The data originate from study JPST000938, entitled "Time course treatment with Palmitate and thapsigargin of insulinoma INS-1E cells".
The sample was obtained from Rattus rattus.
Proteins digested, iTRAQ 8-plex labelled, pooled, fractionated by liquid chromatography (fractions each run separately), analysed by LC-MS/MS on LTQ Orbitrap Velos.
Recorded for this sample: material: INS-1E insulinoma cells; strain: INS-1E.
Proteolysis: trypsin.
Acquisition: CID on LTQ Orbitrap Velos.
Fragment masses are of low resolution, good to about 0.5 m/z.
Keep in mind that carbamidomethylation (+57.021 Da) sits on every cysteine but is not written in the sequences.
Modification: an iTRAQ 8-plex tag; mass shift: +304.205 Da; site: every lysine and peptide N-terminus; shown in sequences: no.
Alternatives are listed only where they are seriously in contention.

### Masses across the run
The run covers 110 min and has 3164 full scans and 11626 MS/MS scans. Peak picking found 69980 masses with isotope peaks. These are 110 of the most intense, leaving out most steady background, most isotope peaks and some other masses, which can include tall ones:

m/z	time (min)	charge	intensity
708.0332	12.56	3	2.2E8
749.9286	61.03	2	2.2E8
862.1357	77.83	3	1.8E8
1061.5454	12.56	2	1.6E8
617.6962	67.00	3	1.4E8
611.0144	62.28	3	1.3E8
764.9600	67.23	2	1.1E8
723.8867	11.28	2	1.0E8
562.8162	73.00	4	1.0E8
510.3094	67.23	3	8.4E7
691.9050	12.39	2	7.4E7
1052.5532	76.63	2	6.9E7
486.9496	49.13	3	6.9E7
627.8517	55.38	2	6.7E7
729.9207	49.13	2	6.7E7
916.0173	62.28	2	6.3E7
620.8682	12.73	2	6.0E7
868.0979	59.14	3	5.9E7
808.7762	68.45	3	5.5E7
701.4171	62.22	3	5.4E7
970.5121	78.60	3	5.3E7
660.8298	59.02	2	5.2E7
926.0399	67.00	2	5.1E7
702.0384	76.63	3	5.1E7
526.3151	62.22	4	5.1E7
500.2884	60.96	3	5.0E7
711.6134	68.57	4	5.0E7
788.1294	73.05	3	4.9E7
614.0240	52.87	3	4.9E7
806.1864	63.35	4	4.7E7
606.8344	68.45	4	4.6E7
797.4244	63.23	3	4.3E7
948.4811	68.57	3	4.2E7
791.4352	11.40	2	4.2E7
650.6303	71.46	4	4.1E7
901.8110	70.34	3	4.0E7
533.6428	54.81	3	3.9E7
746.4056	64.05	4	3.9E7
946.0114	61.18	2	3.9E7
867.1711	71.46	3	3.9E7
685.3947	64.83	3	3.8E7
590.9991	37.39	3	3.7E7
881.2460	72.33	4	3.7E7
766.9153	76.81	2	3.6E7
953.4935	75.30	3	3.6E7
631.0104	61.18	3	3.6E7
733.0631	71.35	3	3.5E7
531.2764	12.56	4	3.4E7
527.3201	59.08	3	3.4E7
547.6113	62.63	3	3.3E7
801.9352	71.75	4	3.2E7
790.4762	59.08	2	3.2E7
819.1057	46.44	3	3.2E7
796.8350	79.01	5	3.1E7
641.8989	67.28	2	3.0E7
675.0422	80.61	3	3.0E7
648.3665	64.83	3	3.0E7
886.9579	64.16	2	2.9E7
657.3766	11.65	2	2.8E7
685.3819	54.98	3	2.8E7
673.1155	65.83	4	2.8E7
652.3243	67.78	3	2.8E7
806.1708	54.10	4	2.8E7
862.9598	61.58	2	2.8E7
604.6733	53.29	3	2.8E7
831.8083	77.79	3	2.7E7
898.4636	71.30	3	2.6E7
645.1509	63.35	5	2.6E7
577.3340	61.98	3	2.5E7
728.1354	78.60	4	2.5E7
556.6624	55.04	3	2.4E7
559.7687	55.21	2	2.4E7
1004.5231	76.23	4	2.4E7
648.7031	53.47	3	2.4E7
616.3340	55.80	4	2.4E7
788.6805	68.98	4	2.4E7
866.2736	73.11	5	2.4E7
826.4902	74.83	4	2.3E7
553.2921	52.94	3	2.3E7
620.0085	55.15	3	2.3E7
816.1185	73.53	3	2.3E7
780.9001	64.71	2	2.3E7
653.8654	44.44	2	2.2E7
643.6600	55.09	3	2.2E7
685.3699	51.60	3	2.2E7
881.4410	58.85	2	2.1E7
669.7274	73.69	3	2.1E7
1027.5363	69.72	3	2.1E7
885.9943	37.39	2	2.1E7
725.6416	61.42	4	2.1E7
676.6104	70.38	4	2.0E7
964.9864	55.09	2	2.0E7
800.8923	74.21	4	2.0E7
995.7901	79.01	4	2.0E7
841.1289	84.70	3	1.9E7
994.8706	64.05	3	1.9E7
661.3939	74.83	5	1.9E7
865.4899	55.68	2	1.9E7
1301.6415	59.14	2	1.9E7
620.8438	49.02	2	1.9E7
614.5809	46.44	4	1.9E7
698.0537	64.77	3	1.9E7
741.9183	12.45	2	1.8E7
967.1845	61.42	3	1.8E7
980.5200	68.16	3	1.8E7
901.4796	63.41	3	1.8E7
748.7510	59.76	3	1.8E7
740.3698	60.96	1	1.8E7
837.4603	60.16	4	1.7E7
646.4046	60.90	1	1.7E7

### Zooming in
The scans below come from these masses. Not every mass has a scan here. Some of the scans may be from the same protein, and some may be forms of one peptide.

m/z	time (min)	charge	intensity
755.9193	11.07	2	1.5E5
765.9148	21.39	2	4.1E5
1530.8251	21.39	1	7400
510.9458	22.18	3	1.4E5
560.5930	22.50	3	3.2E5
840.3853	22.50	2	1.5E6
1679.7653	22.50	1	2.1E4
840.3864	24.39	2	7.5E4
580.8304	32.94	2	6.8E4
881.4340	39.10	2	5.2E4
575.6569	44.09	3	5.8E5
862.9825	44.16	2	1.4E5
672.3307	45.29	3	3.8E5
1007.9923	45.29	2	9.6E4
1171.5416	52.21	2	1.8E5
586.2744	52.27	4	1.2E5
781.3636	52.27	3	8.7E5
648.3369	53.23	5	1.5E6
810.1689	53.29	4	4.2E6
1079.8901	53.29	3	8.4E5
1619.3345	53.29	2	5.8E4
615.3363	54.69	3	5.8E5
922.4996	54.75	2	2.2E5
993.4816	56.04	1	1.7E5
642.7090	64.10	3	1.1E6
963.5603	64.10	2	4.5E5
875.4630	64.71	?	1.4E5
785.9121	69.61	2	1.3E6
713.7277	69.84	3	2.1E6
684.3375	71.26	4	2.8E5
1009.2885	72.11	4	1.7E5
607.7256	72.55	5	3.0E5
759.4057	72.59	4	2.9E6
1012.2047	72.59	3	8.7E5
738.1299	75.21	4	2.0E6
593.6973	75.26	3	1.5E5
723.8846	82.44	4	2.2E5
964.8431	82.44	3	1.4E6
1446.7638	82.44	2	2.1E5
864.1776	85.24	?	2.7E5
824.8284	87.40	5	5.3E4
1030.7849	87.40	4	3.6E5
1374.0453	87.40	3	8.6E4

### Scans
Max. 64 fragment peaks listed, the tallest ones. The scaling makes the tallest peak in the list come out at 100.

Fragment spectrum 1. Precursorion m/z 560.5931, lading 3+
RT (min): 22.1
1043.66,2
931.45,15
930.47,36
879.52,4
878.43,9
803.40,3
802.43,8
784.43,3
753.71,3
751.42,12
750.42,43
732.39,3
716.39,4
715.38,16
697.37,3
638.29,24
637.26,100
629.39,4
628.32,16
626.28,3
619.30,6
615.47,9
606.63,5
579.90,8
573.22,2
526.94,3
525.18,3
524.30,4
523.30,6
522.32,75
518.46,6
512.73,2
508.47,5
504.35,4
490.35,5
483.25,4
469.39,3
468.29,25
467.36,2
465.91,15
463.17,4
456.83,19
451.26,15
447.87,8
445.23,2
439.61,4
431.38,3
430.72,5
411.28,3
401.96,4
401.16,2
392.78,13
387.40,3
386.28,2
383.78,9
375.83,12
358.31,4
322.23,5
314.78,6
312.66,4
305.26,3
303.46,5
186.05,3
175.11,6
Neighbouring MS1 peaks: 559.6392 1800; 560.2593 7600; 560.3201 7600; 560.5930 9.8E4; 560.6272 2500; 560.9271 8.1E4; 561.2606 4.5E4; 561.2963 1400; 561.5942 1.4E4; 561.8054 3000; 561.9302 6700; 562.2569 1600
Fragment ions:
m/z 175.11: y1 +R
m/z 322.23: y2 +M(ox)
m/z 451.26: y3 +E
m/z 637.26: y5 +DA
m/z 750.42: y6 +I
m/z 375.83: y6^2
m/z 878.43: y7 +Q
m/z 483.25: y8^2 +S
m/z 526.94: y9^2 +S
m/z 468.29: b1 +Y
m/z 628.32: b2 +C
m/z 715.38: b3 +S
m/z 802.43: b4 +S
m/z 930.47: b5 +Q
m/z 465.91: b5^2
m/z 1043.66: b6 +I
m/z 579.90: b7^2 +D
m/z 615.47: b8^2 +A
m/z 504.35: y4-H2O
m/z 619.30: y5-H2O
m/z 732.39: y6-H2O
m/z 697.37: b3-H2O
m/z 784.43: b4-H2O
m/z 456.83: b5-H2O^2
m/z 522.32: y4 or b6^2
m/z 469.39: b1 13C
m/z 629.39: b2 13C
m/z 638.29: y5 13C
m/z 716.39: b3 13C
m/z 751.42: y6 13C
m/z 803.40: b4 13C
m/z 879.52: y7 13C
m/z 931.45: b5 13C
Best match: YCSSQIDAEM(ox)R
P(correct): 99%

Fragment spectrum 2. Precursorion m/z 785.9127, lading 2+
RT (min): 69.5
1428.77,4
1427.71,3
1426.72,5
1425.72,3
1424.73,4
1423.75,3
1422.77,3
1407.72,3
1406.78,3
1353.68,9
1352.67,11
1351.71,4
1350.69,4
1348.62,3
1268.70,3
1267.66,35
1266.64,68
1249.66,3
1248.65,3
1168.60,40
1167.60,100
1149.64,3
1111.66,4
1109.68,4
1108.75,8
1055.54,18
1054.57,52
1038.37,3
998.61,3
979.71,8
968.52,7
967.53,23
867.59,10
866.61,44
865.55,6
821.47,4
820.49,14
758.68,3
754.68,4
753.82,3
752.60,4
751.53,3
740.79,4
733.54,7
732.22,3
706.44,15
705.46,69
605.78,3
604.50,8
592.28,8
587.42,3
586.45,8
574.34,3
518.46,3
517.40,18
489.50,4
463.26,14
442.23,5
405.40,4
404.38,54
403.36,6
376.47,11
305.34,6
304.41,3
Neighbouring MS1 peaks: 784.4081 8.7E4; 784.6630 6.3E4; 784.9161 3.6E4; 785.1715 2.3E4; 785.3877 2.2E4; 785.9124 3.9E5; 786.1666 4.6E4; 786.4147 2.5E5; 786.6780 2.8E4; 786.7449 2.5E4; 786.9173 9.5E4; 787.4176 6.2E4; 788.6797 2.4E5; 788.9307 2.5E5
Fragment ions:
m/z 463.26: y4
m/z 592.28: y5 +E
m/z 705.46: y6 +I
m/z 820.49: y7 +D
m/z 967.53: y8 +F
m/z 1054.57: y9 +S
m/z 1167.60: y10 +L
m/z 404.38: b1 +V
m/z 517.40: b2 +L
m/z 604.50: b3 +S
m/z 751.53: b4 +F
m/z 866.61: b5 +D
m/z 979.71: b6 +I
m/z 1108.75: b7 +E
m/z 1268.70: b8 +C
m/z 574.34: y5-H2O
m/z 1149.64: y10-H2O
m/z 586.45: b3-H2O
m/z 733.54: b4-H2O
m/z 376.47: a1
m/z 489.50: a2
m/z 405.40: b1 13C
m/z 518.46: b2 13C
m/z 706.44: y6 13C
m/z 821.47: y7 13C
m/z 867.59: b5 13C
m/z 968.52: y8 13C
m/z 1055.54: y9 13C
m/z 1109.68: b7 13C
m/z 1168.60: y10 13C
Best match: VLSFDIECAGR
P(correct): 99%

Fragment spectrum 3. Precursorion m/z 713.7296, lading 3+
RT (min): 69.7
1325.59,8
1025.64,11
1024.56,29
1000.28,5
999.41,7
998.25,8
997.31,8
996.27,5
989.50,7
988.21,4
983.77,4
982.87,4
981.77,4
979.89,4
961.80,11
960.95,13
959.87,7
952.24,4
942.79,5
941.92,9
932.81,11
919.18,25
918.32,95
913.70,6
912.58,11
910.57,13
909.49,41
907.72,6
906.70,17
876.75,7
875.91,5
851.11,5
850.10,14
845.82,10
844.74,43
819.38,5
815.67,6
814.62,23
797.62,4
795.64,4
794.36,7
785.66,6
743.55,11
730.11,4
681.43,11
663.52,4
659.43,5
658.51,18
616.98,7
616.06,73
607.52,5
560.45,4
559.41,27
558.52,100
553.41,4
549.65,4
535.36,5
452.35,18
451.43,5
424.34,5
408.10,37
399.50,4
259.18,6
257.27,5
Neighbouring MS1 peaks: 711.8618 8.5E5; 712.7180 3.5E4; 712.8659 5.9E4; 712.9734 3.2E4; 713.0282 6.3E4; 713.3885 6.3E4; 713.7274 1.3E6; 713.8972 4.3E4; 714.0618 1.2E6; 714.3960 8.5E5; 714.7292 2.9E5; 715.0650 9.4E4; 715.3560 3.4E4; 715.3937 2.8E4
Fragment ions:
m/z 559.41: y5
m/z 658.51: y6 +V
m/z 814.62: y7 +R
m/z 408.10: y7^2
m/z 558.52: y10^2 +SVD
m/z 616.06: y11^2 +D
m/z 730.11: y13^2 +LD
m/z 844.74: y15^2 +TQ
m/z 452.35: b1 +F
m/z 553.41: b2 +T
m/z 681.43: b3 +Q
m/z 909.49: b5 +LD
m/z 1024.56: b6 +D
m/z 1325.59: b9 +SVD
m/z 819.38: b12^2 +RVG
m/z 932.81: b14^2 +LI
m/z 259.18: y2-NH3
m/z 797.62: y7-NH3
m/z 912.58: y8-NH3
m/z 535.36: b2-H2O
m/z 424.34: a1
m/z 560.45: y5 13C
m/z 659.43: y6 13C
m/z 815.67: y7 13C
m/z 910.57: b5 13C
m/z 913.70: y8-NH3 13C
m/z 1025.64: b6 13C
Best match: FTQLDDSVDRVGLITR
P(correct): 99%

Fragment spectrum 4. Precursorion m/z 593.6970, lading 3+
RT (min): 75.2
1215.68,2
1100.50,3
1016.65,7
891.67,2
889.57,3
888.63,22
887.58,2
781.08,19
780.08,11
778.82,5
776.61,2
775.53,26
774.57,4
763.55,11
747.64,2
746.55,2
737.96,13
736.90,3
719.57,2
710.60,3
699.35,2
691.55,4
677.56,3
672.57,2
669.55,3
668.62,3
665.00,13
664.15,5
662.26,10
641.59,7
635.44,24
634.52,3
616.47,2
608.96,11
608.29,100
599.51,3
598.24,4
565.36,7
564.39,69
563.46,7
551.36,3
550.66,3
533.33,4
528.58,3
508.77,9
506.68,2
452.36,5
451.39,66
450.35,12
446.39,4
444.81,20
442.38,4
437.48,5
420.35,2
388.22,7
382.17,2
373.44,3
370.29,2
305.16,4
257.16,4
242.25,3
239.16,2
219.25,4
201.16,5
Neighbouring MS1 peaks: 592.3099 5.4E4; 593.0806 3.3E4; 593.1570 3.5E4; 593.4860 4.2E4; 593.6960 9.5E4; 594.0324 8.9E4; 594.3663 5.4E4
Fragment ions:
m/z 451.39: y1 +K
m/z 564.39: y2 +L
m/z 635.44: y3 +A
m/z 763.55: y4 +Q
m/z 891.67: y5 +Q
m/z 446.39: y5^2
m/z 420.35: b1 +D
m/z 533.33: b2 +L
m/z 775.53: b4 +EL
m/z 888.63: b5 +L
m/z 444.81: b5^2
m/z 1016.65: b6 +Q
m/z 508.77: b6^2
m/z 1215.68: b8 +QA
m/z 608.29: b8^2
m/z 665.00: b9^2 +L
m/z 746.55: y4-NH3
m/z 452.36: y1 13C
m/z 565.36: y2 13C
m/z 776.61: b4 13C
m/z 889.57: b5 13C
Best match: DLELLQQALK
P(correct): 99%

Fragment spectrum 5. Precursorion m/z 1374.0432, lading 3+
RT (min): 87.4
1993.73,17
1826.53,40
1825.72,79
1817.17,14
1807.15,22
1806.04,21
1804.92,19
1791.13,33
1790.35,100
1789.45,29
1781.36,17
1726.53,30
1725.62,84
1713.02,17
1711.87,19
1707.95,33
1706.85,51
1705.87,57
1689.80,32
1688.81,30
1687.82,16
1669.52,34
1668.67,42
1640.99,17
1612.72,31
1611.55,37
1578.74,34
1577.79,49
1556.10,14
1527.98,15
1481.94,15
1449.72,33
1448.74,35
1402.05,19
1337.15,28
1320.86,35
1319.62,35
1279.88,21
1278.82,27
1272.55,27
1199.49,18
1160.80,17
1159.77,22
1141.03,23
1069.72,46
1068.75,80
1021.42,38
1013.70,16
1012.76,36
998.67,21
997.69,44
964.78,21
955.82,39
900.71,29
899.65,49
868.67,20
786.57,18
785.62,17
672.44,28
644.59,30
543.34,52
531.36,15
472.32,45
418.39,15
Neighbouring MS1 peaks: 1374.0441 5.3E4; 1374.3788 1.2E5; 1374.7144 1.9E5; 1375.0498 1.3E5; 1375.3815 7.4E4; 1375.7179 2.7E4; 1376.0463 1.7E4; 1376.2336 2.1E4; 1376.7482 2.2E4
Fragment ions:
m/z 472.32: y4
m/z 543.34: y5 +A
m/z 672.44: y6 +E
m/z 785.62: y7 +L
m/z 899.65: y8 +N
m/z 1012.76: y9 +L
m/z 1159.77: y10 +F
m/z 1319.62: y11 +C
m/z 1448.74: y12 +E
m/z 1577.79: y13 +E
m/z 1705.87: y14 +Q
m/z 1804.92: y15 +V
m/z 418.39: b1 +L
m/z 531.36: b2 +L
m/z 644.59: b3 +I
m/z 868.67: b5 +SH
m/z 997.69: b6 +E
m/z 1068.75: b7 +A
m/z 1278.82: b9 +PL
m/z 1640.99: b13
m/z 1711.87: b14 +A
m/z 964.78: b16^2 +SE
m/z 1021.42: b17^2 +I
m/z 1272.55: b22^2
m/z 1337.15: b23^2 +E
m/z 1611.55: b27^2
m/z 1668.67: b28^2 +N
m/z 1789.45: b30^2 +LE
m/z 1687.82: y14-H2O
m/z 1688.81: y14-NH3
m/z 1199.49: b21-H2O^2
m/z 900.71: y8 13C
m/z 998.67: b6 13C
m/z 1013.70: y9 13C
m/z 1069.72: b7 13C
m/z 1160.80: y10 13C
m/z 1279.88: b9 13C
m/z 1449.72: y12 13C
m/z 1578.74: y13 13C
m/z 1689.80: y14-NH3 13C
m/z 1706.85: y14 13C
m/z 1713.02: b14 13C
m/z 1806.04: y15 13C
Best match: LLISHEAPLTGGFASEISSTVQEECFLNLEAPISR
P(correct): 99%

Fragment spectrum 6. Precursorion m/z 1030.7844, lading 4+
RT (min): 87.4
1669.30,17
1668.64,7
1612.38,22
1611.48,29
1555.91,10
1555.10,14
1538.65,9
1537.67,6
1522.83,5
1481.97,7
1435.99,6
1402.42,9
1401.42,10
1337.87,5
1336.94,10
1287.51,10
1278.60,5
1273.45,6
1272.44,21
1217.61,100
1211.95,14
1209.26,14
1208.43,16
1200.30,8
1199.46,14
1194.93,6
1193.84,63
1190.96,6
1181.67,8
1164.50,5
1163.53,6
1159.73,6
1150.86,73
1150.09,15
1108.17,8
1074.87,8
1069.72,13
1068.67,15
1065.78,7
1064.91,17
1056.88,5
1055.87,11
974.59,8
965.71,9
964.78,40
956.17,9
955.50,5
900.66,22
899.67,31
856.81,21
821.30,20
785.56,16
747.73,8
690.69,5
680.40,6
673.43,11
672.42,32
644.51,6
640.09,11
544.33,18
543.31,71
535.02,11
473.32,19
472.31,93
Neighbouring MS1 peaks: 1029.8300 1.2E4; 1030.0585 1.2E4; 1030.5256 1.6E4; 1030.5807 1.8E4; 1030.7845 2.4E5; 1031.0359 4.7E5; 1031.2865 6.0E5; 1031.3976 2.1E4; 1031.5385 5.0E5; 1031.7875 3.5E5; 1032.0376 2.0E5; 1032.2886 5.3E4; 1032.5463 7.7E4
The same neutral mass as scan 5, at another charge and at about the same time. The peaks in common include scan 5's b27^2, b28^2, y4, y5, y6, y7, y8 and y10.
Fragment ions:
m/z 472.31: y4
m/z 543.31: y5 +A
m/z 672.42: y6 +E
m/z 785.56: y7 +L
m/z 899.67: y8 +N
m/z 1159.73: y10 +FL
m/z 644.51: b3 +LLI
m/z 1068.67: b7
m/z 535.02: b7^2
m/z 640.09: b9^2 +PL
m/z 690.69: b10^2 +T
m/z 747.73: b12^2 +GG
m/z 821.30: b13^2 +F
m/z 856.81: b14^2 +A
m/z 964.78: b16^2 +SE
m/z 1064.91: b18^2 +IS
m/z 1108.17: b19^2 +S
m/z 1208.43: b21^2 +TV
m/z 1272.44: b22^2 +Q
m/z 1336.94: b23^2 +E
m/z 1401.42: b24^2 +E
m/z 1555.10: b26^2 +CF
m/z 1611.48: b27^2 +L
m/z 1668.64: b28^2 +N
m/z 1055.87: b18-H2O^2
m/z 1199.46: b21-H2O^2
m/z 473.32: y4 13C
m/z 544.33: y5 13C
m/z 673.43: y6 13C
m/z 900.66: y8 13C
m/z 1069.72: b7 13C
Best match: LLISHEAPLTGGFASEISSTVQEECFLNLEAPISR
P(correct): 99%

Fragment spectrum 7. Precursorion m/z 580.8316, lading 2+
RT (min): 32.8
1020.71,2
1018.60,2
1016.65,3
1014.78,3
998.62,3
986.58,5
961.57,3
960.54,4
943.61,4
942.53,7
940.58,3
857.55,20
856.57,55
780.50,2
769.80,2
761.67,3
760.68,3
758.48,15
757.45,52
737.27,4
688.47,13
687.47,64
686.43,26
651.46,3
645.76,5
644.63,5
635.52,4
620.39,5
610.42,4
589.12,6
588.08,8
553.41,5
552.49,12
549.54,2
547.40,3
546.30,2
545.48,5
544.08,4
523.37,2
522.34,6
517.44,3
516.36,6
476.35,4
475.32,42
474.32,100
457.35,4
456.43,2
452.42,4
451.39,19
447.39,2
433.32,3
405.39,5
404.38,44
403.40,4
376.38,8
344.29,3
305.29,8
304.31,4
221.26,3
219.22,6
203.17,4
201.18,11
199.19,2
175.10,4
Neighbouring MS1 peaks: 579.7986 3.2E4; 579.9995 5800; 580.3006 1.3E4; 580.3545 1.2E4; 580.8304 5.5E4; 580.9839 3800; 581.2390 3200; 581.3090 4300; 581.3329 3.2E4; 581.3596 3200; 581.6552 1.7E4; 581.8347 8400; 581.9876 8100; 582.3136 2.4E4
Fragment ions:
m/z 175.10: y1 +R
m/z 304.31: y2 +E
m/z 474.32: y4 +LG
m/z 686.43: y6 +PD
m/z 757.45: y7 +A
m/z 404.38: b1 +V
m/z 687.47: b4 +APD
m/z 986.58: b7 +LGE
m/z 376.38: a1
m/z 447.39: a2
m/z 405.39: b1 13C
m/z 688.47: b4 13C
m/z 758.48: y7 13C
Best match: VAPDLGER
P(correct): 99%

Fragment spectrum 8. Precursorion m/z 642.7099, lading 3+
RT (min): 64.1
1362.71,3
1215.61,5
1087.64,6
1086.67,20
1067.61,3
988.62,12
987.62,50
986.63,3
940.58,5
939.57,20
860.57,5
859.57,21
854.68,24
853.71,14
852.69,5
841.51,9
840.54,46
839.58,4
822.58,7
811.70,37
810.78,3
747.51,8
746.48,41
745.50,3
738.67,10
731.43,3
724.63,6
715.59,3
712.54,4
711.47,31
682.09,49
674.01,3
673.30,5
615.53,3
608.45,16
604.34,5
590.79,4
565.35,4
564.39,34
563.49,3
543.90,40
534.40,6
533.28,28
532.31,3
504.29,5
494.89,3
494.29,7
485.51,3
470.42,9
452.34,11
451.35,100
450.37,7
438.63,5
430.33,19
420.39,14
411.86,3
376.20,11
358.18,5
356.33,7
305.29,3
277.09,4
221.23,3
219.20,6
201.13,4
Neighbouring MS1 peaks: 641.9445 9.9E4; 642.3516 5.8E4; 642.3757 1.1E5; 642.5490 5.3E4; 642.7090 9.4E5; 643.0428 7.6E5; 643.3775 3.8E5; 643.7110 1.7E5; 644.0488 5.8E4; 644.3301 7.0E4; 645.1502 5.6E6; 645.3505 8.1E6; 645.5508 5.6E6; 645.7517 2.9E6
Fragment ions:
m/z 451.35: y1 +K
m/z 564.39: y2 +I
m/z 711.47: y3 +M(ox)
m/z 356.33: y3^2
m/z 840.54: y4 +E
m/z 939.57: y5 +V
m/z 470.42: y5^2
m/z 1067.61: y6 +Q
m/z 590.79: y7^2 +L
m/z 420.39: b1 +D
m/z 533.28: b2 +I
m/z 746.48: b4 +VN
m/z 859.57: b5 +L
m/z 430.33: b5^2
m/z 987.62: b6 +Q
m/z 494.29: b6^2
m/z 1086.67: b7 +V
m/z 543.90: b7^2
m/z 1215.61: b8 +E
m/z 608.45: b8^2
m/z 1362.71: b9 +M(ox)
m/z 682.09: b9^2
m/z 738.67: b10^2 +I
m/z 822.58: y4-H2O
m/z 485.51: b6-H2O^2
m/z 604.34: a3
m/z 452.34: y1 13C
m/z 565.35: y2 13C
m/z 712.54: y3 13C
m/z 747.51: b4 13C
m/z 841.51: y4 13C
m/z 860.57: b5 13C
m/z 940.58: y5 13C
m/z 988.62: b6 13C
m/z 1087.64: b7 13C
Best match: DIVNLQVEM(ox)IK
P(correct): 99%

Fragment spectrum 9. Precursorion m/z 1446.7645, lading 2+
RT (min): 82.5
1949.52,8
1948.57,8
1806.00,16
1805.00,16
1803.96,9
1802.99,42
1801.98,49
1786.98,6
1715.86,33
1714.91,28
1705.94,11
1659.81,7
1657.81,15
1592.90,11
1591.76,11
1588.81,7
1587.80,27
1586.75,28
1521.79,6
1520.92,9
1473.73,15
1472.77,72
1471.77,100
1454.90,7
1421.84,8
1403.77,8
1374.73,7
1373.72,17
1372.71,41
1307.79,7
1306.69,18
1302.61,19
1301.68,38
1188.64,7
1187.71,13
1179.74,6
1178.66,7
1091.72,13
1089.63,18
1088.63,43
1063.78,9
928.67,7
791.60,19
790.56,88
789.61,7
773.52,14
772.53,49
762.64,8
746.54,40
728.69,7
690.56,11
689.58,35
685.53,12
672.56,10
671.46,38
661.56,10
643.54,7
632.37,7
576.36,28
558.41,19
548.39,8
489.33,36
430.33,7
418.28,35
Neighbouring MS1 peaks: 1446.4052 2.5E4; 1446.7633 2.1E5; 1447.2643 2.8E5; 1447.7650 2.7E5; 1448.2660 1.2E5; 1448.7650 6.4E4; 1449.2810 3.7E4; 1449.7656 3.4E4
Fragment ions:
m/z 430.33: y4
m/z 685.53: y7 +AAL
m/z 928.67: y9 +NE
m/z 1088.63: y10 +C
m/z 1187.71: y11 +V
m/z 1301.68: y12 +N
m/z 1372.71: y13 +A
m/z 1471.77: y14 +V
m/z 1586.75: y15 +D
m/z 1657.81: y16 +A
m/z 1714.91: y17 +G
m/z 1801.98: y18 +S
m/z 418.28: b1 +L
m/z 489.33: b2 +A
m/z 576.36: b3 +S
m/z 689.58: b4 +L
m/z 790.56: b5 +T
m/z 1091.72: b8 +PGF
m/z 1178.66: b9 +S
m/z 1306.69: b11 +GA
m/z 1421.84: b12 +D
m/z 1520.92: b13 +V
m/z 1591.76: b14 +A
m/z 1705.94: b15 +N
m/z 1805.00: b16 +V
m/z 558.41: b3-H2O
m/z 671.46: b4-H2O
m/z 772.53: b5-H2O
m/z 1403.77: b12-H2O
m/z 1786.98: b16-H2O
m/z 548.39: a3
m/z 661.56: a4
m/z 762.64: a5
m/z 1063.78: a8
m/z 672.56: b4-H2O 13C
m/z 690.56: b4 13C
m/z 773.52: b5-H2O 13C
m/z 791.60: b5 13C
m/z 1089.63: y10 13C
m/z 1179.74: b9 13C
m/z 1188.64: y11 13C
m/z 1302.61: y12 13C
m/z 1307.79: b11 13C
m/z 1373.72: y13 13C
m/z 1472.77: y14 13C
m/z 1521.79: b13 13C
m/z 1587.80: y15 13C
m/z 1592.90: b14 13C
m/z 1715.86: y17 13C
m/z 1802.99: y18 13C
m/z 1806.00: b16 13C
Best match: LASLTPGFSGADVANVCNEAALIAAR
P(correct): 99%

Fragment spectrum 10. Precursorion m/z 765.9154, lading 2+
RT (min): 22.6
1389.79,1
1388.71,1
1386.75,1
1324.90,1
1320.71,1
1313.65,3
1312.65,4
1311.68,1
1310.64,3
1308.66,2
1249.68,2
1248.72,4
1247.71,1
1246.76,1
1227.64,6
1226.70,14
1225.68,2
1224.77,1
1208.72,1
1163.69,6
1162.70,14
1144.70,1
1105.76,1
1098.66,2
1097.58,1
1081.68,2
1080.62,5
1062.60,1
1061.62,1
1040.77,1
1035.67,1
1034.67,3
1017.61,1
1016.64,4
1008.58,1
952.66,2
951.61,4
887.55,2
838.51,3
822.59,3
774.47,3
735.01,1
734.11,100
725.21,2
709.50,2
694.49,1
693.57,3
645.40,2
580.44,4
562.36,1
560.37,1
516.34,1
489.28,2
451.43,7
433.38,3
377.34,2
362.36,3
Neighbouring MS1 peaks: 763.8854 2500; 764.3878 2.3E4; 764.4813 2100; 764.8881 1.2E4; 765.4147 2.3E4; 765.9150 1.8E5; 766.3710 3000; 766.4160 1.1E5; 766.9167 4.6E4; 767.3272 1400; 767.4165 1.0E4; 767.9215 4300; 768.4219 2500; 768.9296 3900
Fragment ions:
m/z 451.43: y1 +K
m/z 693.57: y3 +LE
m/z 822.59: y4 +E
m/z 362.36: b1 +G
m/z 709.50: b4 +AM(ox)E
m/z 838.51: b5 +E
m/z 694.49: y3 13C
Best match: GAM(ox)EELEK
P(correct): 85%

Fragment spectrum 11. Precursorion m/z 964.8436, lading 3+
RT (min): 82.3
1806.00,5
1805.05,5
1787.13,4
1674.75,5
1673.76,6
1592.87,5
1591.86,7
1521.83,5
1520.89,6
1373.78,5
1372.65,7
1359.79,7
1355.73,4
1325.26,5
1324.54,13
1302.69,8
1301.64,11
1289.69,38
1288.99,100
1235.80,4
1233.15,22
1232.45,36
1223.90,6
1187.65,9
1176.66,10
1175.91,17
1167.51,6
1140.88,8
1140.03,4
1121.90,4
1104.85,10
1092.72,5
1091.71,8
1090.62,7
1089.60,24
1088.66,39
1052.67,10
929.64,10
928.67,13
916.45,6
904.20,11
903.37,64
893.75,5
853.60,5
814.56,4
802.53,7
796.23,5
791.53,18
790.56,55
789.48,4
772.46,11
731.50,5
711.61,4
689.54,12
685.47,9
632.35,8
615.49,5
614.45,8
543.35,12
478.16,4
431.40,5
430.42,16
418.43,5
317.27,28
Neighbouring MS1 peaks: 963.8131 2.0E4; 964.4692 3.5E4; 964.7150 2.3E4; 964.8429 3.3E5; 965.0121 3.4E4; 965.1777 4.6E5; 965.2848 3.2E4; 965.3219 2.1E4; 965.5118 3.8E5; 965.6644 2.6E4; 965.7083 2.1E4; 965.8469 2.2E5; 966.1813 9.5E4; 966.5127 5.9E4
Same neutral mass as scan 9, at another charge and at about the same time. Shared peaks include that scan's b16, y4, y7, y9, y10, y11, y12 and y13.
Fragment ions:
m/z 317.27: y3 +AAR
m/z 430.42: y4 +I
m/z 543.35: y5 +L
m/z 614.45: y6 +A
m/z 685.47: y7 +A
m/z 814.56: y8 +E
m/z 928.67: y9 +N
m/z 1088.66: y10 +C
m/z 1187.65: y11 +V
m/z 1301.64: y12 +N
m/z 1372.65: y13 +A
m/z 418.43: b1 +L
m/z 689.54: b4 +ASL
m/z 790.56: b5 +T
m/z 1091.71: b8 +PGF
m/z 1235.80: b10 +SG
m/z 1520.89: b13 +ADV
m/z 1591.86: b14 +A
m/z 853.60: b15^2 +N
m/z 1805.05: b16 +V
m/z 903.37: b16^2
m/z 1104.85: b19^2 +CNE
m/z 1140.03: b20^2 +A
m/z 1175.91: b21^2 +A
m/z 1232.45: b22^2 +L
m/z 1288.99: b23^2 +I
m/z 1324.54: b24^2 +A
m/z 1359.79: b25^2 +A
m/z 1355.73: y13-NH3
m/z 772.46: b5-H2O
m/z 431.40: y4 13C
m/z 791.53: b5 13C
m/z 1089.60: y10 13C
m/z 1092.72: b8 13C
m/z 1302.69: y12 13C
m/z 1373.78: y13 13C
m/z 1521.83: b13 13C
m/z 1592.87: b14 13C
m/z 1806.00: b16 13C
Best match: LASLTPGFSGADVANVCNEAALIAAR
P(correct): 99%

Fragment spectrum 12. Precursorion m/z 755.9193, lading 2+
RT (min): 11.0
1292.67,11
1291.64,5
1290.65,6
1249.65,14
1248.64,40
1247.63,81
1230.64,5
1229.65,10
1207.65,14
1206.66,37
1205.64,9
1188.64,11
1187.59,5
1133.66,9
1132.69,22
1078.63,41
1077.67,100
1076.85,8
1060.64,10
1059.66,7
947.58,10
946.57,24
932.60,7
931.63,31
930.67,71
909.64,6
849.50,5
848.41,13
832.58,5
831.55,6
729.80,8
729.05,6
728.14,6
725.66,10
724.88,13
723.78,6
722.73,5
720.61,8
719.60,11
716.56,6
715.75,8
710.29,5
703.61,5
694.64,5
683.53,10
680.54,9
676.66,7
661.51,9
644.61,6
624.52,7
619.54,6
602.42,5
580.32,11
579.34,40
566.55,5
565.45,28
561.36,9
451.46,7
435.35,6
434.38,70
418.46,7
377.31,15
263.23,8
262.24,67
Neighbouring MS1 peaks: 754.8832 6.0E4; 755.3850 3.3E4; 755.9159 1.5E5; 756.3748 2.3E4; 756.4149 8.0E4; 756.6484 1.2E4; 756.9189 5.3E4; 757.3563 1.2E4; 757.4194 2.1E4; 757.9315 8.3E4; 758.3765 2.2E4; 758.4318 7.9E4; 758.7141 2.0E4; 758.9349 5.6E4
Fragment ions:
m/z 451.46: y1 +K
m/z 565.45: y2 +N
m/z 680.54: y3 +D
m/z 909.64: y5 +TQ
m/z 1077.67: y7 +PA
m/z 434.38: b1 +E
m/z 602.42: b3 +PA
m/z 703.61: b4 +T
m/z 831.55: b5 +Q
m/z 946.57: b6 +D
m/z 1060.64: b7 +N
m/z 1059.66: y7-H2O
m/z 435.35: b1 13C
m/z 566.55: y2 13C
m/z 947.58: b6 13C
m/z 1078.63: y7 13C
Best match: EPATQDNK
P(correct): 98%

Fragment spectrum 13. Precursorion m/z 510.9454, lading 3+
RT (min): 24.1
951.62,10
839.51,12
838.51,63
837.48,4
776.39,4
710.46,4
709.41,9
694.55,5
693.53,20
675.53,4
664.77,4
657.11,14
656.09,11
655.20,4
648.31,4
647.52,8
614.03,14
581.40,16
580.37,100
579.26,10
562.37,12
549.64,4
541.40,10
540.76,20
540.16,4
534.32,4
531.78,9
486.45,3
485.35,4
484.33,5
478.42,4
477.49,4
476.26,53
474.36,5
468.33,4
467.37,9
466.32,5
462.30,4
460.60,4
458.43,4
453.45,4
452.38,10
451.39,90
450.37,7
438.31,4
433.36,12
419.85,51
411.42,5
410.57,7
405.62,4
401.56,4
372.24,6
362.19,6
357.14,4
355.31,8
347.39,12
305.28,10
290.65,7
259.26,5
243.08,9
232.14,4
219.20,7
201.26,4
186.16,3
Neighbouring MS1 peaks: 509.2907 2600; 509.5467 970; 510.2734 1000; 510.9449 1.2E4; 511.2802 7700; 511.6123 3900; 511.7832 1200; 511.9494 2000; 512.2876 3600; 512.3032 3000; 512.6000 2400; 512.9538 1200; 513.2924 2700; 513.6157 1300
The same neutral mass as scan 10, at another charge, but 2 min later. The peaks in common include scan 10's b4, b5, y1 and y3.
Fragment ions:
m/z 451.39: y1 +K
m/z 693.53: y3 +LE
m/z 347.39: y3^2
m/z 433.36: b2 +GA
m/z 709.41: b4 +M(ox)E
m/z 355.31: b4^2
m/z 838.51: b5 +E
m/z 419.85: b5^2
m/z 675.53: y3-H2O
m/z 562.37: b3-H2O
m/z 531.78: b7-H2O^2
m/z 467.37: b6-H2O^2 or y5-H2O^2
m/z 476.26: y5^2 or b6^2
m/z 540.76: b7^2 or y6-H2O^2
m/z 580.37: b3 or y2
m/z 951.62: y5 or b6
m/z 452.38: y1 13C
m/z 694.55: y3 13C
m/z 710.46: b4 13C
m/z 839.51: b5 13C
Best match: GAM(ox)EELEK
P(correct): 99%

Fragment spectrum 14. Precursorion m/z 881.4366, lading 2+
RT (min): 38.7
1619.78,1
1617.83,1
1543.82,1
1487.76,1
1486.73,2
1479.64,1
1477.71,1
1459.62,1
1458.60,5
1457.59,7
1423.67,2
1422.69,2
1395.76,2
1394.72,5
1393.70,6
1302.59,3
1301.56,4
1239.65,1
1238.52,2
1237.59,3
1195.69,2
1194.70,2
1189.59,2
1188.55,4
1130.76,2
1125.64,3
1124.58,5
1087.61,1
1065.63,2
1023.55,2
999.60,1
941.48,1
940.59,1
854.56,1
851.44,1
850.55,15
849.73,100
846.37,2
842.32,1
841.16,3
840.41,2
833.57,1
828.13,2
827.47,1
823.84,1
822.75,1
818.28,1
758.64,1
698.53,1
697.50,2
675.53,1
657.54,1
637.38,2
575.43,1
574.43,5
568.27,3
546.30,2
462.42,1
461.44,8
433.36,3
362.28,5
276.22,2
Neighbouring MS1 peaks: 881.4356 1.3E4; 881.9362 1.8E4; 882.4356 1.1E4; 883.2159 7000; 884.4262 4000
Fragment ions:
m/z 276.22: y2 +TR
m/z 568.27: y4 +YE
m/z 1188.55: y9
m/z 1301.56: y10 +I
m/z 362.28: b1 +G
m/z 461.44: b2 +V
m/z 574.43: b3 +I
m/z 1065.63: b7
m/z 1486.73: b10 +EYE
m/z 433.36: a2
m/z 462.42: b2 13C
m/z 575.43: b3 13C
m/z 1189.59: y9 13C
m/z 1302.59: y10 13C
m/z 1487.76: b10 13C
Best match: GVITM(ox)NEEYETR
P(correct): 90%

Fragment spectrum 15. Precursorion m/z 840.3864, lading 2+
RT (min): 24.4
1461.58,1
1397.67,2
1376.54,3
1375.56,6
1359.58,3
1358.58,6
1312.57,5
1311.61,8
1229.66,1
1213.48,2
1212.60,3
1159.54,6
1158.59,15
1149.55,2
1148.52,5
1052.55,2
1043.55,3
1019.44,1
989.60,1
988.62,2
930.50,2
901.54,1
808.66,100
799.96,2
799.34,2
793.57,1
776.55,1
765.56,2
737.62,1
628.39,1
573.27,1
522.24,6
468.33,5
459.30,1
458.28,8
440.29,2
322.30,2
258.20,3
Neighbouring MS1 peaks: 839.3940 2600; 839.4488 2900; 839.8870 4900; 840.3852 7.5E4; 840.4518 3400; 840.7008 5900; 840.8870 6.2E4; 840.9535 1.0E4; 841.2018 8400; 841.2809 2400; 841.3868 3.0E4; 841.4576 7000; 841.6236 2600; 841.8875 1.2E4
Same neutral mass as scan 1, at another charge, but 2 min later. Shared peaks include that scan's b1, b2, b5, b6 and y2.
Fragment ions:
m/z 322.30: y2 +M(ox)R
m/z 522.24: y4 +AE
m/z 468.33: b1 +Y
m/z 628.39: b2 +C
m/z 930.50: b5 +SSQ
m/z 1043.55: b6 +I
m/z 1158.59: b7 +D
m/z 1229.66: b8 +A
m/z 1358.58: b9 +E
m/z 440.29: a1
m/z 1159.54: b7 13C
m/z 1359.58: b9 13C
Best match: YCSSQIDAEM(ox)R
P(correct): 99%

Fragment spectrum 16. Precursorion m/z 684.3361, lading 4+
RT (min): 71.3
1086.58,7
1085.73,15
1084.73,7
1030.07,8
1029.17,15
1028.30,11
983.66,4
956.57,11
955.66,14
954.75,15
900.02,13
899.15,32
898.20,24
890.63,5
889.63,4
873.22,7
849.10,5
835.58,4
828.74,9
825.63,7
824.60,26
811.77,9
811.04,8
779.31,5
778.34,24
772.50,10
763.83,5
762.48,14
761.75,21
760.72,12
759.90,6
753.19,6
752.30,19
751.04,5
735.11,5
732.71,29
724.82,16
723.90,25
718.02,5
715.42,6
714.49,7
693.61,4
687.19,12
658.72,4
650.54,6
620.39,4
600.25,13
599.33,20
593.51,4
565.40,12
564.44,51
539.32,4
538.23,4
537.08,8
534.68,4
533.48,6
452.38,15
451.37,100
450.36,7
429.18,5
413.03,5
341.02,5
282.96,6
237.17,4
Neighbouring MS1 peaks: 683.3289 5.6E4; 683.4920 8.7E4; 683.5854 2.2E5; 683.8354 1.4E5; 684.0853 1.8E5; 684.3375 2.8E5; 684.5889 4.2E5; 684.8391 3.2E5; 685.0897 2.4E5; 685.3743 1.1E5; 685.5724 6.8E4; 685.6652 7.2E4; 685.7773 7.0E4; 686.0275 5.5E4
Fragment ions: none
Best match: unassigned

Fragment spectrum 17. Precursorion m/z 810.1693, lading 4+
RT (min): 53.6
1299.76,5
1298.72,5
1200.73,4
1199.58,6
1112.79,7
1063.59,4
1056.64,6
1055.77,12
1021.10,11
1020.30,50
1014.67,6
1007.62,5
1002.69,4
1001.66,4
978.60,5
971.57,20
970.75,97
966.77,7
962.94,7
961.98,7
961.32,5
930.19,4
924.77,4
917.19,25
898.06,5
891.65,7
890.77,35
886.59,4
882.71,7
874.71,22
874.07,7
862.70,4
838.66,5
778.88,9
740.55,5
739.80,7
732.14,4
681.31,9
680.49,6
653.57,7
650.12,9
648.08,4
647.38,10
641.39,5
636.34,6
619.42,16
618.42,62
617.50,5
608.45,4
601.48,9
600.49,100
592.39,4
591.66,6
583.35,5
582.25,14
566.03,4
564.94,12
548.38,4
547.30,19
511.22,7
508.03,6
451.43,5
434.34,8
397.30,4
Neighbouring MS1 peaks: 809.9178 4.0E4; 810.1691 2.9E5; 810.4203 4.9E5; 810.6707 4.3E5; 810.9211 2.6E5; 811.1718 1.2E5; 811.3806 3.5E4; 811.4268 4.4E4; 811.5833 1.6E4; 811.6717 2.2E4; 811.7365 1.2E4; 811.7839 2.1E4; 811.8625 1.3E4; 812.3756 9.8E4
Fragment ions:
m/z 451.43: y1 +K
m/z 890.77: y10^2
m/z 970.75: y11^2 +C
m/z 647.38: y11^3
m/z 1020.30: y12^2 +V
m/z 1055.77: y13^2 +A
m/z 1112.79: y14^2 +N
m/z 547.30: b2 +EI
m/z 618.42: b3 +A
m/z 886.59: b6 +PGN
m/z 1014.67: b7 +Q
m/z 564.94: b8^2 +N
m/z 1199.58: b9 +A
m/z 1298.72: b10 +V
m/z 650.12: b10^2
m/z 778.88: y15-H2O^3
m/z 434.34: b1 or y1-NH3
m/z 600.49: b3-H2O or b9^2
m/z 548.38: b2 13C
m/z 619.42: b3 13C
m/z 1200.73: b9 13C
m/z 1299.76: b10 13C
Best match: EIAPGNQNAVCGDEGDM(diox)IFKK
P(correct): 85%

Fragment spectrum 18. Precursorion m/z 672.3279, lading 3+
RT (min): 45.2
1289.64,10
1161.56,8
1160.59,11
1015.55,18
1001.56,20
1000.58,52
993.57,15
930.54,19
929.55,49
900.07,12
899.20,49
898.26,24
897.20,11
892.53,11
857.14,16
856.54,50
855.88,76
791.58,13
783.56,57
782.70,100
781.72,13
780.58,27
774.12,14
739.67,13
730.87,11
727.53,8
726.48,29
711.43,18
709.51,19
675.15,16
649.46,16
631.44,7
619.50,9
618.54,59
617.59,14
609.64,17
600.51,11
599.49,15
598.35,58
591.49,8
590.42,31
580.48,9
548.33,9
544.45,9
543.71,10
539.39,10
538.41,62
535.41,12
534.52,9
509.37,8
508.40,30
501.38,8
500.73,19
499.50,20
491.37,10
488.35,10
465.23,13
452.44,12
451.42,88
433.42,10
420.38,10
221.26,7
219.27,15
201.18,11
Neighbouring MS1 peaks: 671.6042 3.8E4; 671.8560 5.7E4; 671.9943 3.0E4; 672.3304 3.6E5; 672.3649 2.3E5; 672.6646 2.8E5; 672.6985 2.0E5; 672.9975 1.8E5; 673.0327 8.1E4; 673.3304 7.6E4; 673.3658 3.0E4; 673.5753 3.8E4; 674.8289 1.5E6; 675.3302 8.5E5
Fragment ions:
m/z 451.42: y1 +K
m/z 598.35: y2 +M(ox)
m/z 726.48: y3 +Q
m/z 1015.55: y5 +CE
m/z 508.40: y5^2
m/z 543.71: y6^2 +A
m/z 617.59: y7^2 +F
m/z 548.33: b2 +QD
m/z 711.43: b3 +Y
m/z 929.55: b5 +AF
m/z 465.23: b5^2
m/z 1000.58: b6 +A
m/z 1160.59: b7 +C
m/z 1289.64: b8 +E
m/z 499.50: y5-H2O^2
m/z 774.12: b10-H2O^2
m/z 433.42: b1 or y1-H2O
m/z 709.51: b9^2 or y3-NH3
m/z 452.44: y1 13C
m/z 599.49: y2 13C
m/z 727.53: y3 13C
m/z 930.54: b5 13C
m/z 1001.56: b6 13C
m/z 1161.56: b7 13C
Best match: QDYAFACEQM(ox)K
P(correct): 99%

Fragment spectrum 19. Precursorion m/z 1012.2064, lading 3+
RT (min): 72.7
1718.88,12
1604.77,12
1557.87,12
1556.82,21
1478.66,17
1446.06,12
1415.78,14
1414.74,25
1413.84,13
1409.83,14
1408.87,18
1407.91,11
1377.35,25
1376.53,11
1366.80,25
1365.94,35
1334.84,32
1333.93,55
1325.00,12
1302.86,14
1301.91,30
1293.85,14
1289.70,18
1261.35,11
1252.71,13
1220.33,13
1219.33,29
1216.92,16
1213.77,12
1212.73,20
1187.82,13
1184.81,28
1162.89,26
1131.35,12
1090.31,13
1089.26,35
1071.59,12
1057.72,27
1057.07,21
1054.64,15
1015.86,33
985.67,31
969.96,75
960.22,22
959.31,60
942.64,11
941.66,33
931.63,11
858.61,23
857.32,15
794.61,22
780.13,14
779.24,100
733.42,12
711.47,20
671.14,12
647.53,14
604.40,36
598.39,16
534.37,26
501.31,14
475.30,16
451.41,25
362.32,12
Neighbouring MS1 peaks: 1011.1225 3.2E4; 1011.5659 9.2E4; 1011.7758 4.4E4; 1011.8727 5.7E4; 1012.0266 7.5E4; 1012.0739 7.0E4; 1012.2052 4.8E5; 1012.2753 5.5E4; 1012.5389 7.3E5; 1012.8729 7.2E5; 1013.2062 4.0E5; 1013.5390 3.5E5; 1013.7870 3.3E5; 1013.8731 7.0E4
Fragment ions:
m/z 451.41: y1 +K
m/z 598.39: y2 +M(ox)
m/z 711.47: y3 +L
m/z 858.61: y4 +F
m/z 1478.66: y10
m/z 362.32: b1 +G
m/z 475.30: b2 +L
m/z 604.40: b3 +E
m/z 1212.73: b8
m/z 671.14: b10^2 +GA
m/z 1556.82: b12 +TD
m/z 779.24: b12^2
m/z 959.31: b16^2
m/z 1015.86: b17^2 +L
m/z 1089.26: b18^2 +M(ox)
m/z 1162.89: b19^2 +F
m/z 1219.33: b20^2 +L
m/z 1252.71: b9-NH3
m/z 1184.81: a8
m/z 1213.77: b8 13C
m/z 1557.87: b12 13C
Best match: GLEPERIIGATDSSGELM(ox)FLM(ox)K
P(correct): 99%

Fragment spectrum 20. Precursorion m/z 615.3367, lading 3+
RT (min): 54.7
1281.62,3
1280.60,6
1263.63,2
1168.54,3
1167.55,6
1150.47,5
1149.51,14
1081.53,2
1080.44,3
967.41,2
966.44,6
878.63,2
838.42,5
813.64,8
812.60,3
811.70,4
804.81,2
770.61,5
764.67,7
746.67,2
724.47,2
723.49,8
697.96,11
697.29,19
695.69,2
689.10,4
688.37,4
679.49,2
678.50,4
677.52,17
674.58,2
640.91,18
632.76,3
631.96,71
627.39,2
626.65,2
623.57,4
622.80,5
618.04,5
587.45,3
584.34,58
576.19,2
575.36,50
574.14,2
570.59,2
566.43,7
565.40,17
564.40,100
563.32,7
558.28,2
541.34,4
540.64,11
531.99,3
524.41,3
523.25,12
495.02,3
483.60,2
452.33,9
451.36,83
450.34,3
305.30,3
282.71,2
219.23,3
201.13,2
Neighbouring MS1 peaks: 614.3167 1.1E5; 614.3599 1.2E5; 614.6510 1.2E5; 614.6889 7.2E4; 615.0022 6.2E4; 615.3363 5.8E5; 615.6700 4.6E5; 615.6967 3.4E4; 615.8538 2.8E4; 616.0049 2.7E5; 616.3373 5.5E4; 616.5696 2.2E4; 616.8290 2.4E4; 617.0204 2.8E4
Fragment ions:
m/z 451.36: y1 +K
m/z 564.40: y2 +L
m/z 677.52: y3 +L
m/z 764.67: y4 +S
m/z 878.63: y5 +N
m/z 523.25: b1 +W(diox)
m/z 723.49: b3 +AE
m/z 838.42: b4 +D
m/z 966.44: b5 +Q
m/z 1080.44: b6 +N
m/z 540.64: b6^2
m/z 1167.55: b7 +S
m/z 584.34: b7^2
m/z 1280.60: b8 +L
m/z 640.91: b8^2
m/z 697.29: b9^2 +L
m/z 1149.51: b7-H2O
m/z 575.36: b7-H2O^2
m/z 631.96: b8-H2O^2
m/z 688.37: b9-H2O^2
m/z 452.33: y1 13C
m/z 524.41: b1 13C
m/z 565.40: y2 13C
m/z 678.50: y3 13C
m/z 724.47: b3 13C
m/z 967.41: b5 13C
m/z 1081.53: b6 13C
m/z 1150.47: b7-H2O 13C
m/z 1168.54: b7 13C
m/z 1281.62: b8 13C
Best match: W(diox)AEDQNSLLK
P(correct): 90%

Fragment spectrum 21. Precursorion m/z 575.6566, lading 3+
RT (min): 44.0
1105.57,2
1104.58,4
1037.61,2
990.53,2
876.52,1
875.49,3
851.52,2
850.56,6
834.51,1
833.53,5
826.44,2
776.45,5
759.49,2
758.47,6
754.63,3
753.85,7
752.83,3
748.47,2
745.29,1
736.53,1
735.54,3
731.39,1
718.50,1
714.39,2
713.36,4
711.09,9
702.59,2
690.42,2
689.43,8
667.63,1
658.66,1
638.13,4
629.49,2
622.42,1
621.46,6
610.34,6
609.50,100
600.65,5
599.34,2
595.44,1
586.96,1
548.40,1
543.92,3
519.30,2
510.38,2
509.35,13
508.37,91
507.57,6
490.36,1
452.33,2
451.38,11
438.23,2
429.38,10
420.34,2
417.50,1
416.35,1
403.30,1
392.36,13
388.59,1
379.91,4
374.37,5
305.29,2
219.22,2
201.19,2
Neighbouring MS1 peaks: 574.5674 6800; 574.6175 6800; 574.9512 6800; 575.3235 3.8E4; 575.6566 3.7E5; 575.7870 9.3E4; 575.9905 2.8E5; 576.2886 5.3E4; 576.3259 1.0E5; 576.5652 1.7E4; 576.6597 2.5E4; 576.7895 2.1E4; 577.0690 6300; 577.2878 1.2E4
Fragment ions:
m/z 451.38: y1 +K
m/z 508.37: y2 +G
m/z 621.46: y3 +L
m/z 735.54: y4 +N
m/z 850.56: y5 +D
m/z 392.36: b1 +S
m/z 689.43: b4 +PAE
m/z 776.45: b5 +S
m/z 875.49: b6 +V
m/z 438.23: b6^2
m/z 990.53: b7 +D
m/z 1104.58: b8 +N
m/z 609.50: b9^2 +L
m/z 833.53: y5-NH3
m/z 758.47: b5-H2O
m/z 379.91: b5-H2O^2
m/z 429.38: b6-H2O^2
m/z 543.92: b8-H2O^2
m/z 452.33: y1 13C
m/z 509.35: y2 13C
m/z 622.42: y3 13C
m/z 690.42: b4 13C
m/z 736.53: y4 13C
m/z 759.49: b5-H2O 13C
m/z 834.51: y5-NH3 13C
m/z 851.52: y5 13C
m/z 876.52: b6 13C
m/z 1105.57: b8 13C
Best match: SPAESVDNLGK
P(correct): 99%

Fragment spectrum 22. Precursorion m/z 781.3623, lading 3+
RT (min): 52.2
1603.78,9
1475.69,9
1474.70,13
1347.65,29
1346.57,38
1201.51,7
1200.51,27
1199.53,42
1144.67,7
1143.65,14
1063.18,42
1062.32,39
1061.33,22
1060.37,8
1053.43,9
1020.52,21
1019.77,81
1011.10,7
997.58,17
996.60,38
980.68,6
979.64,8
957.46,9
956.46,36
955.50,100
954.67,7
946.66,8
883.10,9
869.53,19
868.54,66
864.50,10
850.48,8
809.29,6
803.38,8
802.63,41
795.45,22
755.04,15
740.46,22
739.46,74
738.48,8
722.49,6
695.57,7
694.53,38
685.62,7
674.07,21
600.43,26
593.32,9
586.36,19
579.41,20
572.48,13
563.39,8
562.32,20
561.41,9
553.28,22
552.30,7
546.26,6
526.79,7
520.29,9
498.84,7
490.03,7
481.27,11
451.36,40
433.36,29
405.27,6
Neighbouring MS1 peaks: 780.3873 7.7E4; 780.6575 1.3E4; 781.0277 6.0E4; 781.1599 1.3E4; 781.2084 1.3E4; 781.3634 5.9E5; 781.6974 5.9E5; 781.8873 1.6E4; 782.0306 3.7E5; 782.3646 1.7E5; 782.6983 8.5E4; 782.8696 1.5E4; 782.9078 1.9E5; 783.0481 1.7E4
Fragment ions:
m/z 451.36: y1 +K
m/z 579.41: y2 +Q
m/z 739.46: y3 +C
m/z 868.54: y4 +E
m/z 996.60: y5 +Q
m/z 498.84: y5^2
m/z 1143.65: y6 +F
m/z 572.48: y6^2
m/z 694.53: y8^2 +PF
m/z 433.36: b1 +Q
m/z 593.32: b2 +C
m/z 795.45: b4 +SD
m/z 526.79: b6^2 +CP
m/z 1199.53: b7 +F
m/z 600.43: b7^2
m/z 1346.57: b8 +F
m/z 674.07: b8^2
m/z 1474.70: b9 +Q
m/z 1603.78: b10 +E
m/z 802.63: b10^2
m/z 561.41: y2-H2O
m/z 562.32: y2-NH3
m/z 722.49: y3-NH3
m/z 850.48: y4-H2O
m/z 979.64: y5-NH3
m/z 685.62: y8-H2O^2
m/z 405.27: a1
m/z 946.66: b12^2 or y12-H2O^2
m/z 955.50: b5 or y12^2
m/z 740.46: y3 13C
m/z 869.53: y4 13C
m/z 980.68: y5-NH3 13C
m/z 997.58: y5 13C
m/z 1144.67: y6 13C
m/z 1200.51: b7 13C
m/z 1347.65: b8 13C
m/z 1475.69: b9 13C
Best match: QCSDCPFFQECQK
P(correct): 99%

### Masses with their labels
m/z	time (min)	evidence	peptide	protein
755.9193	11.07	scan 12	EPATQDNK	Ranbp2
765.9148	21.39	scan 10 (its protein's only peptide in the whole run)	GAM(ox)EELEK	Smad5 (or a close relative) (rests on one peptide)
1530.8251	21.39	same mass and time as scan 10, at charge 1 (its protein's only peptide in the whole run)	GAM(ox)EELEK	Smad5 (or a close relative) (rests on one peptide)
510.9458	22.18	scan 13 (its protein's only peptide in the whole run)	GAM(ox)EELEK	Smad5 (or a close relative) (rests on one peptide)
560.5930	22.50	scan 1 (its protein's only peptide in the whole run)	YCSSQIDAEM(ox)R	Gc (rests on one peptide)
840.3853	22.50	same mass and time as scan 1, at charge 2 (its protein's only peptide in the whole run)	YCSSQIDAEM(ox)R	Gc (rests on one peptide)
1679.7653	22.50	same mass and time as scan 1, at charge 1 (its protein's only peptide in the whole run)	YCSSQIDAEM(ox)R	Gc (rests on one peptide)
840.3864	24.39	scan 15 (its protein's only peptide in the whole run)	YCSSQIDAEM(ox)R	Gc (rests on one peptide)
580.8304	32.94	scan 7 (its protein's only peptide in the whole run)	VAPDLGER	Kctd1 (rests on one peptide)
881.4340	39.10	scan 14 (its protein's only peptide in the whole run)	GVITM(ox)NEEYETR	Ptpmt1 (rests on one peptide)
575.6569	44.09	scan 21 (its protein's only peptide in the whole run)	SPAESVDNLGK	Rai14 (rests on one peptide)
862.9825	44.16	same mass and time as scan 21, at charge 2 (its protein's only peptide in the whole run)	SPAESVDNLGK	Rai14 (rests on one peptide)
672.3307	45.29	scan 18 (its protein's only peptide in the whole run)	QDYAFACEQM(ox)K	Leng8 (rests on one peptide)
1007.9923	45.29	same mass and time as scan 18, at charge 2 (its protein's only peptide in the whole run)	QDYAFACEQM(ox)K	Leng8 (rests on one peptide)
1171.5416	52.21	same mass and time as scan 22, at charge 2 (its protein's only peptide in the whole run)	QCSDCPFFQECQK	Mcf2l (rests on one peptide)
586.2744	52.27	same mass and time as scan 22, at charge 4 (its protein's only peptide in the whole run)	QCSDCPFFQECQK	Mcf2l (rests on one peptide)
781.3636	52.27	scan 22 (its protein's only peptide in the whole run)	QCSDCPFFQECQK	Mcf2l (rests on one peptide)
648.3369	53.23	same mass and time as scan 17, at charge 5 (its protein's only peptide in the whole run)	EIAPGNQNAVCGDEGDM(diox)IFKK	Sytl4 (rests on one peptide)
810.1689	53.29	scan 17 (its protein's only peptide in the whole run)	EIAPGNQNAVCGDEGDM(diox)IFKK	Sytl4 (rests on one peptide)
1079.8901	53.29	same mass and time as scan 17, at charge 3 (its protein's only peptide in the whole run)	EIAPGNQNAVCGDEGDM(diox)IFKK	Sytl4 (rests on one peptide)
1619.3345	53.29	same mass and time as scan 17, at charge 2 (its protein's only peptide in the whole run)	EIAPGNQNAVCGDEGDM(diox)IFKK	Sytl4 (rests on one peptide)
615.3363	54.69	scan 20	W(diox)AEDQNSLLK	Ranbp2
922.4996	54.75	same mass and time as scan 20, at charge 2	W(diox)AEDQNSLLK	Ranbp2
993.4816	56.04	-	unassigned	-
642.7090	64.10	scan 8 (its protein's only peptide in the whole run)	DIVNLQVEM(ox)IK	Nedd1 (rests on one peptide)
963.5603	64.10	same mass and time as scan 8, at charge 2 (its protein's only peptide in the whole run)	DIVNLQVEM(ox)IK	Nedd1 (rests on one peptide)
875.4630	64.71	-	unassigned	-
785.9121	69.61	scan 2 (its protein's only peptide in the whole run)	VLSFDIECAGR	Pold1 (rests on one peptide)
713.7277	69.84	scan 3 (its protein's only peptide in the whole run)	FTQLDDSVDRVGLITR	Nosip (rests on one peptide)
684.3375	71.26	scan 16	unassigned	-
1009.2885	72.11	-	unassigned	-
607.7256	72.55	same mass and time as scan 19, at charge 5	GLEPERIIGATDSSGELM(ox)FLM(ox)K	Cbx1
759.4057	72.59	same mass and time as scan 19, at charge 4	GLEPERIIGATDSSGELM(ox)FLM(ox)K	Cbx1
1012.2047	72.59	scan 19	GLEPERIIGATDSSGELM(ox)FLM(ox)K	Cbx1
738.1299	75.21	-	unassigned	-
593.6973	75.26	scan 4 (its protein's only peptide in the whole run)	DLELLQQALK	Cemip2 (rests on one peptide)
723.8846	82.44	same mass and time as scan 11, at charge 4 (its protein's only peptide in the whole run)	LASLTPGFSGADVANVCNEAALIAAR	Afg3l2 (rests on one peptide)
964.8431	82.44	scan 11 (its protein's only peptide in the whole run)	LASLTPGFSGADVANVCNEAALIAAR	Afg3l2 (rests on one peptide)
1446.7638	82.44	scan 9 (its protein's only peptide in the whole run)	LASLTPGFSGADVANVCNEAALIAAR	Afg3l2 (rests on one peptide)
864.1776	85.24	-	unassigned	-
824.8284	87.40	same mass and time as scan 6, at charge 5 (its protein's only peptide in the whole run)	LLISHEAPLTGGFASEISSTVQEECFLNLEAPISR	Bckdhb (rests on one peptide)
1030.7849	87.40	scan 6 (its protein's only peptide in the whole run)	LLISHEAPLTGGFASEISSTVQEECFLNLEAPISR	Bckdhb (rests on one peptide)
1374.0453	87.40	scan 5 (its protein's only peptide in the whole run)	LLISHEAPLTGGFASEISSTVQEECFLNLEAPISR	Bckdhb (rests on one peptide)

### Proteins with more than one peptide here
- Scans 12 and 20: 2 peptides of E3 SUMO-protein ligase RanBP2 (Ranbp2, A0A8I5YC36, Rattus norvegicus). These scans cover residues 803-812 and 1319-1326 of its 3114 residues.